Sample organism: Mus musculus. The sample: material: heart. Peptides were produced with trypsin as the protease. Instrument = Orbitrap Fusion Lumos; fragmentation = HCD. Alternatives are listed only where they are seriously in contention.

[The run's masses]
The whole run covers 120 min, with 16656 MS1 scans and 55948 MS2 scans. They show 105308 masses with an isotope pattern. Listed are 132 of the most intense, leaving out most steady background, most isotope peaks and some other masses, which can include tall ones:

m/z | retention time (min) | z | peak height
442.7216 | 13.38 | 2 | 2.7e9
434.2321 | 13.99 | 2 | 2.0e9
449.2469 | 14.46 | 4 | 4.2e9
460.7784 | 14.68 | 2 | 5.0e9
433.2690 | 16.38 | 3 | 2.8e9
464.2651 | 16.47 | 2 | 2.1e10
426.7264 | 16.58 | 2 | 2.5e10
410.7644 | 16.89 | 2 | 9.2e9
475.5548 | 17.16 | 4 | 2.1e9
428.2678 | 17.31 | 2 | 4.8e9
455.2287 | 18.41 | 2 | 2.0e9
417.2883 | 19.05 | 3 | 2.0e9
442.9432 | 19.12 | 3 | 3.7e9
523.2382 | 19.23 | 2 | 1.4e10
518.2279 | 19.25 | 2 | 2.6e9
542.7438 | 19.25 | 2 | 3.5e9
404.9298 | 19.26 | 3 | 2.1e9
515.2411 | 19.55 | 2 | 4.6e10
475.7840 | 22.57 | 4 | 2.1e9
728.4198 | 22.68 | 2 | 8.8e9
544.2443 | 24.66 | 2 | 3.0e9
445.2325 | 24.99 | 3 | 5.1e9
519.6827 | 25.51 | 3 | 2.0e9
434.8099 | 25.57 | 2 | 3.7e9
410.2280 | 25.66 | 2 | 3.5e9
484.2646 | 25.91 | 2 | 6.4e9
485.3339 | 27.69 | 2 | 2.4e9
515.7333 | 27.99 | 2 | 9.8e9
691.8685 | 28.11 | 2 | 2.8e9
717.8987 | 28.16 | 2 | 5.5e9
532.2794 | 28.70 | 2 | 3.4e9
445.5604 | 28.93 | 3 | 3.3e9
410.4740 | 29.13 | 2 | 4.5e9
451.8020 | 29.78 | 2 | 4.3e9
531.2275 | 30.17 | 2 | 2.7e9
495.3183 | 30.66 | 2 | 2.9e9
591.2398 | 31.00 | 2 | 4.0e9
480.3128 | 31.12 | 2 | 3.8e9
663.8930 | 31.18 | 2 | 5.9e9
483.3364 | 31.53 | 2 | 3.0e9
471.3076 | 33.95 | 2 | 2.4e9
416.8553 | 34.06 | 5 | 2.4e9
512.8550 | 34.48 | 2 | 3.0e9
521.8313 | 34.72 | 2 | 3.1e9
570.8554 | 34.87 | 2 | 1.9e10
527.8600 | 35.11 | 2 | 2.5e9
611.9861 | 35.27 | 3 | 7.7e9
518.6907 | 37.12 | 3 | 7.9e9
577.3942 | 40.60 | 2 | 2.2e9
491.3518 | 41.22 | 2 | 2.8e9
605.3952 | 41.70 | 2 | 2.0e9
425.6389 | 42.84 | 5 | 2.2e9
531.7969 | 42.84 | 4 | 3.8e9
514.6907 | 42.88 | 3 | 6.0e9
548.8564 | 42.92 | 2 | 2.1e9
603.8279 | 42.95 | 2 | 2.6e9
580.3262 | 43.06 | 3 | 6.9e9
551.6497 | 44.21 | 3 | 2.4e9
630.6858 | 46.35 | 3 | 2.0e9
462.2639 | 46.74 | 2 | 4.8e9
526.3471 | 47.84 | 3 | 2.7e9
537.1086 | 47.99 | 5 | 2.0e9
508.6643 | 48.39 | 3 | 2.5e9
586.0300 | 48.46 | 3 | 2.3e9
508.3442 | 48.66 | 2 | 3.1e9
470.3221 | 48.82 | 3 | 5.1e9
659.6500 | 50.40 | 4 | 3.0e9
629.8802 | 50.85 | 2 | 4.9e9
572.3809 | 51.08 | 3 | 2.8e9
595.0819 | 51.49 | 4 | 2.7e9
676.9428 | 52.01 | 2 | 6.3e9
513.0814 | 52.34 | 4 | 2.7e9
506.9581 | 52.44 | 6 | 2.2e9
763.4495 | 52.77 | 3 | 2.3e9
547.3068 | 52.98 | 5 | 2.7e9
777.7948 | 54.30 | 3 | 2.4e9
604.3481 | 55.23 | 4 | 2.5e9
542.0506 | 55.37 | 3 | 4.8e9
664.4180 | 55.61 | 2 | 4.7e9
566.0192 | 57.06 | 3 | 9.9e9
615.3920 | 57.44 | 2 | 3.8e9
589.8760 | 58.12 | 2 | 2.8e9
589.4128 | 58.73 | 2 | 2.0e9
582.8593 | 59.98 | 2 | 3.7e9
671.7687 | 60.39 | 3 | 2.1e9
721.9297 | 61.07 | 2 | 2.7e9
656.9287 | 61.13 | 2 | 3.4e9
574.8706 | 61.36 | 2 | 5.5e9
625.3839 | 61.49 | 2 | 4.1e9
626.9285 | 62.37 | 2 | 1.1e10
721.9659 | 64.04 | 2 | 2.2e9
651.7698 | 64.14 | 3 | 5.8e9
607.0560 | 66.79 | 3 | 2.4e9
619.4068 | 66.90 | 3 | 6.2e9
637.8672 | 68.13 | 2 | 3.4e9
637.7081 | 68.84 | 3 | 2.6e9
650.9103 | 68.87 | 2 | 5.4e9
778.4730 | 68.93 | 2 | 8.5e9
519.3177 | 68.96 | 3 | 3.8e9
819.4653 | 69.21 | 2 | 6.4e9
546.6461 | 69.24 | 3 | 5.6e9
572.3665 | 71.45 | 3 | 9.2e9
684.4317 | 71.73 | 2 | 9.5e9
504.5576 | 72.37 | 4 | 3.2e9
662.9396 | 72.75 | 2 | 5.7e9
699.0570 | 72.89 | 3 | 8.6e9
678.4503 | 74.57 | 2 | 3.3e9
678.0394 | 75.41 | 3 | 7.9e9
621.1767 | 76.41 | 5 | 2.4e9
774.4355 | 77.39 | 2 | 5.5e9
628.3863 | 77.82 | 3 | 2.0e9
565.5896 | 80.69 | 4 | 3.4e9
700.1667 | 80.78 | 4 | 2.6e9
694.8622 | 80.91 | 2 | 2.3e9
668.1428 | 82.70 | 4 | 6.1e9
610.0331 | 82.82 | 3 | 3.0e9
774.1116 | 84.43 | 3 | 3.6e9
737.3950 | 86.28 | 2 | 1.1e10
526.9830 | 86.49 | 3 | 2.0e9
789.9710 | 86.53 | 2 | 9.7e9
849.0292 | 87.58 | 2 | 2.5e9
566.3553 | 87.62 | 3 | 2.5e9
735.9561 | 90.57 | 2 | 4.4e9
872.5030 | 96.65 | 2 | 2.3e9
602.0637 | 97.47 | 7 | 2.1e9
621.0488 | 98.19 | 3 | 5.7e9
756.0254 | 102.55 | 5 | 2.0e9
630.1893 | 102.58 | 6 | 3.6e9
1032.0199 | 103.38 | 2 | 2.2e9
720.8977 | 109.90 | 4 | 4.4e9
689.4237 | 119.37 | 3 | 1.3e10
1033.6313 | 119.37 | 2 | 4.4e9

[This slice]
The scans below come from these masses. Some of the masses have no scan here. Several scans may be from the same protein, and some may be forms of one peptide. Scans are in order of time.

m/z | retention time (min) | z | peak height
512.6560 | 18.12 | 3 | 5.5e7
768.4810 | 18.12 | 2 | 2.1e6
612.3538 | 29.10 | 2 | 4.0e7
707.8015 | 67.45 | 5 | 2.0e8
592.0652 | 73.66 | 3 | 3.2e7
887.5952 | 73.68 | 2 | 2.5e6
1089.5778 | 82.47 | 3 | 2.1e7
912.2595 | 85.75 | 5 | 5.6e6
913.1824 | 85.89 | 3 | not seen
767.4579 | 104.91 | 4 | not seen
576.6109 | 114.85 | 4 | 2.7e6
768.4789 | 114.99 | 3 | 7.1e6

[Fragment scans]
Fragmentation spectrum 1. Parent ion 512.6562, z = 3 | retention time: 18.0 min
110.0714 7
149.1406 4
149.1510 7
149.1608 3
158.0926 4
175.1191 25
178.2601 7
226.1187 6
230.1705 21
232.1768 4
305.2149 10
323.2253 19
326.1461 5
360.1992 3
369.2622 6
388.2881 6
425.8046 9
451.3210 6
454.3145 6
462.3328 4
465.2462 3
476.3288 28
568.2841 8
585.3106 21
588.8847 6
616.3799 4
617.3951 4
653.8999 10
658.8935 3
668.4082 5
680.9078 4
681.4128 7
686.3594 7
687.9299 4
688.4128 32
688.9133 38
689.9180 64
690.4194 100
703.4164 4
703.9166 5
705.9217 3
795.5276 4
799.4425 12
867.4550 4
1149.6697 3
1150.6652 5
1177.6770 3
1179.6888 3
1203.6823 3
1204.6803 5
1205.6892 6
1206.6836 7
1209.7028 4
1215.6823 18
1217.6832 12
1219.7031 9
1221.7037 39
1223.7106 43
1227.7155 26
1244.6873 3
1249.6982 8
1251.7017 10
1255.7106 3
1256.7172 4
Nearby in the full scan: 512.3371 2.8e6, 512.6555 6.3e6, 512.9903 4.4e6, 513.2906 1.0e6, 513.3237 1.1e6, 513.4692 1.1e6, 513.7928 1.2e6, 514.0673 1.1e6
Assignment: [+304.2071]-K[+304.2071]LTPQGQR [0.99]
Source protein: Small ribosomal subunit protein eS19 (Rps19, Q9CZX8)
Fragment annotation:
ion	m/z
y1-NH3	158.0926
y1	175.1191
tag ion	305.2149
y3	360.1992
b1²⁺	369.2622
b2²⁺	425.8046
b3²⁺	476.3288
y5-NH3	568.2841
y5	585.3106
b5²⁺	588.8847
b6²⁺	617.3951
y6	686.3594
y7	799.4425

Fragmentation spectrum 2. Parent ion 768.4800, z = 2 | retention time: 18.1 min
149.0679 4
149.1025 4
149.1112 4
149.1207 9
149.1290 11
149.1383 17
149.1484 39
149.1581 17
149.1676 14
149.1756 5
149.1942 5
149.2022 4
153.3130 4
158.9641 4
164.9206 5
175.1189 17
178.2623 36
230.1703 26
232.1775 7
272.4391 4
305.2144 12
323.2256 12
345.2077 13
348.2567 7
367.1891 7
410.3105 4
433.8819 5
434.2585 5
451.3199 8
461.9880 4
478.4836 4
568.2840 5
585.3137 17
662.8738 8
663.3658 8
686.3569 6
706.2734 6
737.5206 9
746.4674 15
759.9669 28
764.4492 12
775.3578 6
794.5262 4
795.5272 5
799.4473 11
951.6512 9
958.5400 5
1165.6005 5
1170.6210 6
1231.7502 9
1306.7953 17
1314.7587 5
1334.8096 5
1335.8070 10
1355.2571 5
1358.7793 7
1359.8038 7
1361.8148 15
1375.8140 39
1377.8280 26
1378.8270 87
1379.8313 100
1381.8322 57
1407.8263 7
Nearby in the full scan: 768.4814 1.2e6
The same neutral mass as scan 1, at another charge and at about the same time. Recurring here: scan 1's y1, y5, y6 and y7.
Assignment: [+304.2071]-K[+304.2071]LTPQGQR [0.90]
Source protein: Small ribosomal subunit protein eS19 (Rps19, Q9CZX8)
Fragment annotation:
ion	m/z
y1	175.1189
tag ion	305.2144
y5-NH3	568.2840
y5	585.3137
y6	686.3569
b1	737.5206
p-NH3²⁺	759.9669
y7	799.4473
b3	951.6512
b7	1361.8148

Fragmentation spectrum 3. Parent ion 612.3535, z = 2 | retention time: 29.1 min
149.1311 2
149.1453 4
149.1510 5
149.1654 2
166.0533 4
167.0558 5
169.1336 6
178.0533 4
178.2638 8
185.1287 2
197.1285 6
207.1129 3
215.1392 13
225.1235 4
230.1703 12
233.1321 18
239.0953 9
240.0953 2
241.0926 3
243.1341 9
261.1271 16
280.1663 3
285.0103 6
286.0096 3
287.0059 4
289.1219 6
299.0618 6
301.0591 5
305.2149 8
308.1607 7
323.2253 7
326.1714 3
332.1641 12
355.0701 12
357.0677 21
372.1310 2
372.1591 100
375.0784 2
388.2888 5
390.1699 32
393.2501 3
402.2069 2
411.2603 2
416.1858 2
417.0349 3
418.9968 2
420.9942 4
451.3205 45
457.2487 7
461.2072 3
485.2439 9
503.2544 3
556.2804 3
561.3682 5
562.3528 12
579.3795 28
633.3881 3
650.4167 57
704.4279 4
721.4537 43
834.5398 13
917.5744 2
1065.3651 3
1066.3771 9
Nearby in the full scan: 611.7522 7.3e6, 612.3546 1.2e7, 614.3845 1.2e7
Assignment: EIM[+15.9949]IAAQK[+304.2071] [0.99]
Source protein: Cytochrome c oxidase subunit 5B, mitochondrial (Cox5b, P19536)
Fragment annotation:
ion	m/z
internal IA	185.1287
a2	215.1392
b2-H2O	225.1235
internal IM[+15.9949]-CO	233.1321
b2	243.1341
internal IM[+15.9949]	261.1271
tag ion	305.2149
b3-CH4SO	326.1714
internal M[+15.9949]IA	332.1641
b3-H2O	372.1591
b3	390.1699
y1	451.3205
b4-H2O	485.2439
b4	503.2544
b5-H2O	556.2804
y2-H2O	561.3682
y2-NH3	562.3528
y2	579.3795
y3-NH3	633.3881
y3	650.4167
y4-NH3	704.4279
y4	721.4537
y5	834.5398
y6-CH4SO	917.5744

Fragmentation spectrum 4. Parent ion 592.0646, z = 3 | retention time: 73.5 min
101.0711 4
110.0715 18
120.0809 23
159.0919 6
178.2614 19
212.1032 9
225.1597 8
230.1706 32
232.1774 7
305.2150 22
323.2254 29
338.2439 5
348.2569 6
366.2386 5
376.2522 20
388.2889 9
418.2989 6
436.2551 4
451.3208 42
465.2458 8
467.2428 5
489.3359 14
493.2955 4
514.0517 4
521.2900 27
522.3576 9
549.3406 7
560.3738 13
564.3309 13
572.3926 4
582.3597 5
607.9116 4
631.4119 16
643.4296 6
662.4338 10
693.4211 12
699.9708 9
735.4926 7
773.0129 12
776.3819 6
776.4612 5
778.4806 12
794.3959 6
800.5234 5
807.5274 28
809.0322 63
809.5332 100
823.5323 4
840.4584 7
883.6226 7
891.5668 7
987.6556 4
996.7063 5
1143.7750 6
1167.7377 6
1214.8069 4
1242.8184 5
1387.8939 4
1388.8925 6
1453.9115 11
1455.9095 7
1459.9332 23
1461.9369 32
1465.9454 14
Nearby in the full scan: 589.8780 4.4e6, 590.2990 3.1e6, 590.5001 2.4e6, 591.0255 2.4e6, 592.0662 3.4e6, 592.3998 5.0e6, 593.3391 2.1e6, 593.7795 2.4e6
Assignment: [+304.2071]-ALAAFLK[+304.2071]K[+304.2071] [0.99]
Source protein: Small ribosomal subunit protein eS19 (Rps19, Q9CZX8)
Fragment annotation:
ion	m/z
Imm-F	120.0809
tag ion	305.2150
a1	348.2569
b1	376.2522
y1	451.3208
b2	489.3359
b3	560.3738
y4²⁺	572.3926
y5²⁺	607.9116
b4	631.4119
y6²⁺	643.4296
b7²⁺	662.4338
y7²⁺	699.9708
b5	778.4806
y2	883.6226
b6	891.5668
y3	996.7063
y4	1143.7750
y5	1214.8069

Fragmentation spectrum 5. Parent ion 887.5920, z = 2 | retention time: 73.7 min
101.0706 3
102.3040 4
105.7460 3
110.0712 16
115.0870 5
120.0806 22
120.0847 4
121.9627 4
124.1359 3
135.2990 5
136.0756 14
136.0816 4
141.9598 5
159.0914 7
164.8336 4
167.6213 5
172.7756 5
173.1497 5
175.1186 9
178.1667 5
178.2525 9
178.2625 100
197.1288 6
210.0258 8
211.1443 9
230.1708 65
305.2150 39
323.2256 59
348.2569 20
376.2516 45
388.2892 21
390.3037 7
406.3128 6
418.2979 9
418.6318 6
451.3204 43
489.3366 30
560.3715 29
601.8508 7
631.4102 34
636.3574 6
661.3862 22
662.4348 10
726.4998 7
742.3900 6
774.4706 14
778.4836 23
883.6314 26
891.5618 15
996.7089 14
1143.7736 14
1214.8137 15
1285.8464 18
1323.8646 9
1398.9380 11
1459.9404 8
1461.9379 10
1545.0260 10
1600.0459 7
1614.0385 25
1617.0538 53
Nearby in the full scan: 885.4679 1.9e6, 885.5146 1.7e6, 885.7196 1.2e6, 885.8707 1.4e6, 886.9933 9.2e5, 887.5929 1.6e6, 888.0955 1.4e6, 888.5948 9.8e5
The same neutral mass as scan 4, in a different charge state and at about the same time. Recurring here: that scan's b5, b6, b7²⁺, y1, y2, y3, y4 and y5.
Assignment: [+304.2071]-ALAAFLK[+304.2071]K[+304.2071] [0.99]
Source protein: Small ribosomal subunit protein eS19 (Rps19, Q9CZX8)
Fragment annotation:
ion	m/z
Imm-F	120.0806
tag ion	305.2150
a1	348.2569
b1	376.2516
y1	451.3204
b2	489.3366
b3	560.3715
b4	631.4102
b7²⁺	662.4348
b5	778.4836
y2	883.6314
b6	891.5618
y3	996.7089
y4	1143.7736
y5	1214.8137
y6	1285.8464
b7	1323.8646
y7	1398.9380

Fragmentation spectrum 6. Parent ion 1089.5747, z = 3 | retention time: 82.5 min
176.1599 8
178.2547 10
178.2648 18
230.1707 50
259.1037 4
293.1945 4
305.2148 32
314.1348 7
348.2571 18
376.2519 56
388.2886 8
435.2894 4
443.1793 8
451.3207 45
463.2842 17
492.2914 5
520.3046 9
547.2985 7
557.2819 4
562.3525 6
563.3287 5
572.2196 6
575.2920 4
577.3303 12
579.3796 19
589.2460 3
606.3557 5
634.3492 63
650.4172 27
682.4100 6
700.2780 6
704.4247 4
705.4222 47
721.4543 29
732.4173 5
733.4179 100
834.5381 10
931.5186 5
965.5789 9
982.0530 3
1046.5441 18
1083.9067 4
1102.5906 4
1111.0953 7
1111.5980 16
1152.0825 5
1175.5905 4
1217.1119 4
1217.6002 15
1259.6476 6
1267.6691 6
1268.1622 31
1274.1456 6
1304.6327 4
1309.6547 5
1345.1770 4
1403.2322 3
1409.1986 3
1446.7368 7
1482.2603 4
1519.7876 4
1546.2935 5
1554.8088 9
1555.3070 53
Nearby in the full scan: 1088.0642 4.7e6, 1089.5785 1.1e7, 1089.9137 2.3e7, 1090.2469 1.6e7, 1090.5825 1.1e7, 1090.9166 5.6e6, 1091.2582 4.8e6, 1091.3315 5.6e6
Against scan 3, this peptide measures about 2043.01 Da heavier. The peaks in common include that scan's y1, y2, y3, y4 and y5.
Assignment: [+304.2071]-ASGGGVPTDEEQATGLEREIMIAAQK[+304.2071] [0.99]
Source protein: Cytochrome c oxidase subunit 5B, mitochondrial (Cox5b, P19536)
Fragment annotation:
ion	m/z
internal SGGG	259.1037
tag ion	305.2148
internal PTD	314.1348
a1	348.2571
b1	376.2519
a2	435.2894
internal PTDE	443.1793
y1	451.3207
b2	463.2842
b3	520.3046
y2-NH3	562.3525
internal PTDEE	572.2196
b4	577.3303
y2	579.3796
a5	606.3557
b5	634.3492
y3	650.4172
y9²⁺	682.4100
internal PTDEEQ	700.2780
y4-NH3	704.4247
a6	705.4222
y4	721.4543
b6	733.4179
y5	834.5381
b8	931.5186
y6	965.5789
y15²⁺	982.0530
b9	1046.5441
p-NH3³⁺	1083.9067
y17-NH3²⁺	1102.5906
y17²⁺	1111.0953
y17²⁺ iso1	1111.5980
b10	1175.5905
y20²⁺	1267.6691
b11	1304.6327

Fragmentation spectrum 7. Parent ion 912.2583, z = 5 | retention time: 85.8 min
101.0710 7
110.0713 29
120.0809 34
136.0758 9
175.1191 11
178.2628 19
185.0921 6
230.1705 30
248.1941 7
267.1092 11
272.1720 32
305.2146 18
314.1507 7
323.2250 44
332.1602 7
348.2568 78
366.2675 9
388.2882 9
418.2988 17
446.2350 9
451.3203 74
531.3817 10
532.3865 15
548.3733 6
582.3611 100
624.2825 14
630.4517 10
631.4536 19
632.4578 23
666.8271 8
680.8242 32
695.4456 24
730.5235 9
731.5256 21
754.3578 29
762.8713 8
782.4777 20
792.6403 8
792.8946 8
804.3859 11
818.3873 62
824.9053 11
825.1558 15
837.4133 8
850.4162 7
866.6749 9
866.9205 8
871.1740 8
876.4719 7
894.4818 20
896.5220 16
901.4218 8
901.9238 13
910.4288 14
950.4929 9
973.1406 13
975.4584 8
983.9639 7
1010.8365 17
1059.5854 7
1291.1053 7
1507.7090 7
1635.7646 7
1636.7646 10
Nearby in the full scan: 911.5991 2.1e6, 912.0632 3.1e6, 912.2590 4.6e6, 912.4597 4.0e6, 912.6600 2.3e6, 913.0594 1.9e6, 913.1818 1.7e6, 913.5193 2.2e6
Assignment: no peptide assigned

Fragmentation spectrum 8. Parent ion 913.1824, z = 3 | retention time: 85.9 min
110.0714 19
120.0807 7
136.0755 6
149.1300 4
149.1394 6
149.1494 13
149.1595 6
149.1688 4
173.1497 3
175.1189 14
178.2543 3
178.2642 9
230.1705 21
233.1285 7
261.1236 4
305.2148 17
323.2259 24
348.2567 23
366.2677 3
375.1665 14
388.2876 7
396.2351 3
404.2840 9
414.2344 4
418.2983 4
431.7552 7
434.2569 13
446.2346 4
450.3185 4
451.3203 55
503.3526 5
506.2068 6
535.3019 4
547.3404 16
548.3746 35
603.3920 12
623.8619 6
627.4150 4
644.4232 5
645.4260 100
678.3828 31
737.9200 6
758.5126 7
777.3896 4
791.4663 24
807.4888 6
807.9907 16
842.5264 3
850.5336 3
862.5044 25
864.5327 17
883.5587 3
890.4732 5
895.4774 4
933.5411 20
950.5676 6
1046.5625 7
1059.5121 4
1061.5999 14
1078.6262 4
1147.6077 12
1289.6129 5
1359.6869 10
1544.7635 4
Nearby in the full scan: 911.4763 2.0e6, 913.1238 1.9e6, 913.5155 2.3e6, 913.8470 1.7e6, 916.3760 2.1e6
Assignment: EIMIAAQK[+304.2071]GLDPYNMLPPK[+304.2071] [0.90]
Source protein: Cytochrome c oxidase subunit 5B, mitochondrial (Cox5b, P19536)
Fragment annotation:
ion	m/z
Imm-Y	136.0755
tag ion	305.2148
internal PYN	375.1665
y1	451.3203
internal PYNM	506.2068
y2	548.3746
b9²⁺	623.8619
y3-H2O	627.4150
y3	645.4260
b11²⁺	737.9200
y4	758.5126

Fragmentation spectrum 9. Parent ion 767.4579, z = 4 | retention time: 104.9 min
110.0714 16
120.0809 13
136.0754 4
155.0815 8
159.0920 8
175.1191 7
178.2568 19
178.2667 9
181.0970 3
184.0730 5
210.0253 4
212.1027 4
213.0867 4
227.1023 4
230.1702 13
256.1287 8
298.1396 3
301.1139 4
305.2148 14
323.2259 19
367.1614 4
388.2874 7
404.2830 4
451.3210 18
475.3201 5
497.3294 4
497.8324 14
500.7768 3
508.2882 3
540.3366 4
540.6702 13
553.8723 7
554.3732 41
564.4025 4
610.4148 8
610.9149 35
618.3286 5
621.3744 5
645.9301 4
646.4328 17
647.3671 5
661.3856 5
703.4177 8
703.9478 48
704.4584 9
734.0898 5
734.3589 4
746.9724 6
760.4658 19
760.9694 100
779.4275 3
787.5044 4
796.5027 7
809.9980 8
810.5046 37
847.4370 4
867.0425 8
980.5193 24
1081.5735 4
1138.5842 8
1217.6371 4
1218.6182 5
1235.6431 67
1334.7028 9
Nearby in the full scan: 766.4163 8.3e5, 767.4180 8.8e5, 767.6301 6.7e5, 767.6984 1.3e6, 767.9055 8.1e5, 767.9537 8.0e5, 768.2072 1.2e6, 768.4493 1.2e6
Assignment: [+304.2071]-K[+304.2071]GTVLLADNVIVPGTPDFLAYVR [0.90]
Source protein: Catechol O-methyltransferase (Comt, O88587)
Fragment annotation:
ion	m/z
Imm-F	120.0809
Imm-Y	136.0754
internal PG	155.0815
y1	175.1191
internal PD	213.0867
internal PGT	256.1287
internal ADN	301.1139
tag ion	305.2148
b4²⁺	497.8324
y4	508.2882
b5²⁺	554.3732
b6²⁺	610.9149
y11²⁺	618.3286
y5	621.3744
b7²⁺	646.4328
b8²⁺	703.9478
b9²⁺	760.9694
b10²⁺	810.5046
b11²⁺	867.0425
y8	980.5193
y9	1081.5735
y10	1138.5842
y11-H2O	1217.6371
y11-NH3	1218.6182
y11	1235.6431
y12	1334.7028

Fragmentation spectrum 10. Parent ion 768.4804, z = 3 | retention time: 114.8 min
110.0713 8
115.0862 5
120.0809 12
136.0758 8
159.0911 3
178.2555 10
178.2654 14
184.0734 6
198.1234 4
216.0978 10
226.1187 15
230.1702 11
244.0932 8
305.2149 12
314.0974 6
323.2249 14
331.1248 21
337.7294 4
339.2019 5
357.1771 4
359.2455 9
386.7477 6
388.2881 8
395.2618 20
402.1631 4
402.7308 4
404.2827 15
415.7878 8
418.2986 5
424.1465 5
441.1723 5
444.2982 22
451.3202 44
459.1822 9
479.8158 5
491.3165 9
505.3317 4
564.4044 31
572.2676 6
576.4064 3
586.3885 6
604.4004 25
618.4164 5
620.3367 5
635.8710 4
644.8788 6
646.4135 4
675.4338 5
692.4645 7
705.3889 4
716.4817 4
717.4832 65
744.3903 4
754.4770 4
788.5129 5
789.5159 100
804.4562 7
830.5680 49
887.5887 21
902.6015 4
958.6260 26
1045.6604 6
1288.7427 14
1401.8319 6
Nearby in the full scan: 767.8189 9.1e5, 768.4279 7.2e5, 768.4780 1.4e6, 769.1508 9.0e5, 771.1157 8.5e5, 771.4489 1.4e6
Assignment: [+304.2071]-VSILIGASQDLIPQLK[+304.2071] [0.99]
Source protein: Catechol O-methyltransferase (Comt, O88587)
Fragment annotation:
ion	m/z
internal PQ-CO	198.1234
internal SQ	216.0978
internal PQ	226.1187
internal QD	244.0932
tag ion	305.2149
internal SQD	331.1248
internal IPQ	339.2019
internal QDL	357.1771
y4-NH3²⁺	386.7477
y4²⁺	395.2618
internal ASQD	402.1631
b1	404.2827
y1	451.3202
b2	491.3165
y2	564.4044
a3	576.4064
b3-H2O	586.3885
b3	604.4004
y3-NH3	675.4338
y3	692.4645
b4	717.4832
y4	789.5159
b5	830.5680
b6	887.5887
y5	902.6015
b7	958.6260
b8	1045.6604
b10	1288.7427
b11	1401.8319

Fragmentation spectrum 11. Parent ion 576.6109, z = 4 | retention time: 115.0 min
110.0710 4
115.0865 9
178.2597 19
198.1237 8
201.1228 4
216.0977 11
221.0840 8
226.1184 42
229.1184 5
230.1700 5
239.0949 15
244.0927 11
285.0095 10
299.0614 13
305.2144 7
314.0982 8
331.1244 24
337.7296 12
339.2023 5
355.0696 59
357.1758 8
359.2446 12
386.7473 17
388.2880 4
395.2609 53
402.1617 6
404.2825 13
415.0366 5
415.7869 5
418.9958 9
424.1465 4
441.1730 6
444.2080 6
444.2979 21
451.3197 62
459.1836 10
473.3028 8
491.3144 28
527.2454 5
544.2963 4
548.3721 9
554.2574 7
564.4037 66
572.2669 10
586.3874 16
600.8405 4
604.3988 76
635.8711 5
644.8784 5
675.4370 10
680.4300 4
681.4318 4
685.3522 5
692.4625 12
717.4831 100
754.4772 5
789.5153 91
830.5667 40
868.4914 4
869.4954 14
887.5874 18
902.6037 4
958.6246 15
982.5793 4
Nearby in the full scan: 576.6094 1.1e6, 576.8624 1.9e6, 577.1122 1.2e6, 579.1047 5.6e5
Same neutral mass as scan 10, in a different charge state and at about the same time. The peaks in common include scan 10's b6, b7, y1, y2, y3, y4, y4²⁺ and y5.
Assignment: [+304.2071]-VSILIGASQDLIPQLK[+304.2071] [0.99]
Source protein: Catechol O-methyltransferase (Comt, O88587)
Fragment annotation:
ion	m/z
internal PQ-CO	198.1237
internal SI	201.1228
internal SQ	216.0977
internal PQ	226.1184
internal DL	229.1184
internal QD	244.0927
tag ion	305.2144
internal SQD	331.1244
internal IPQ	339.2023
internal QDL	357.1758
y4-NH3²⁺	386.7473
y4²⁺	395.2609
internal ASQD	402.1617
b1	404.2825
internal SQDL	444.2080
y1	451.3197
b2-H2O	473.3028
b2	491.3144
y2	564.4037
b3-H2O	586.3874
b3	604.3988
y3-NH3	675.4370
y3	692.4625
b4	717.4831
y4	789.5153
b5	830.5667
b6	887.5874
y5	902.6037
b7	958.6246

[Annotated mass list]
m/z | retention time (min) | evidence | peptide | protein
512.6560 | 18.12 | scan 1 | [+304.2071]-K[+304.2071]LTPQGQR | Rps19
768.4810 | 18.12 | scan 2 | [+304.2071]-K[+304.2071]LTPQGQR | Rps19
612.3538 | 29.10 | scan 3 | EIM[+15.9949]IAAQK[+304.2071] | Cox5b
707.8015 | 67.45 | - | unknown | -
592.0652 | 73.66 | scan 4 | [+304.2071]-ALAAFLK[+304.2071]K[+304.2071] | Rps19
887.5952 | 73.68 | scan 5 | [+304.2071]-ALAAFLK[+304.2071]K[+304.2071] | Rps19
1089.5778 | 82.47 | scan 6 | [+304.2071]-ASGGGVPTDEEQATGLEREIMIAAQK[+304.2071] | Cox5b
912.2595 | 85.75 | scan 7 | unknown | -
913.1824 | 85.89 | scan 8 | EIMIAAQK[+304.2071]GLDPYNMLPPK[+304.2071] | Cox5b
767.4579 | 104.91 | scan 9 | [+304.2071]-K[+304.2071]GTVLLADNVIVPGTPDFLAYVR | Comt
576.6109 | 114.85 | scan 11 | [+304.2071]-VSILIGASQDLIPQLK[+304.2071] | Comt
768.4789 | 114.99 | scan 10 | [+304.2071]-VSILIGASQDLIPQLK[+304.2071] | Comt

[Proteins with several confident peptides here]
- Scans 1, 2, 4 and 5: 2 peptides of Small ribosomal subunit protein eS19 (Rps19, Q9CZX8). These scans cover residues 17-24 and 122-129 of its 145 residues.
- Scans 3, 6 and 8: 3 peptides of Cytochrome c oxidase subunit 5B, mitochondrial (Cox5b, P19536). These scans cover residues 31-67 of its 128 residues.
- Scans 9, 10 and 11: 2 peptides of Catechol O-methyltransferase (Comt, O88587). These scans cover residues 155-170 and 205-227 of its 265 residues.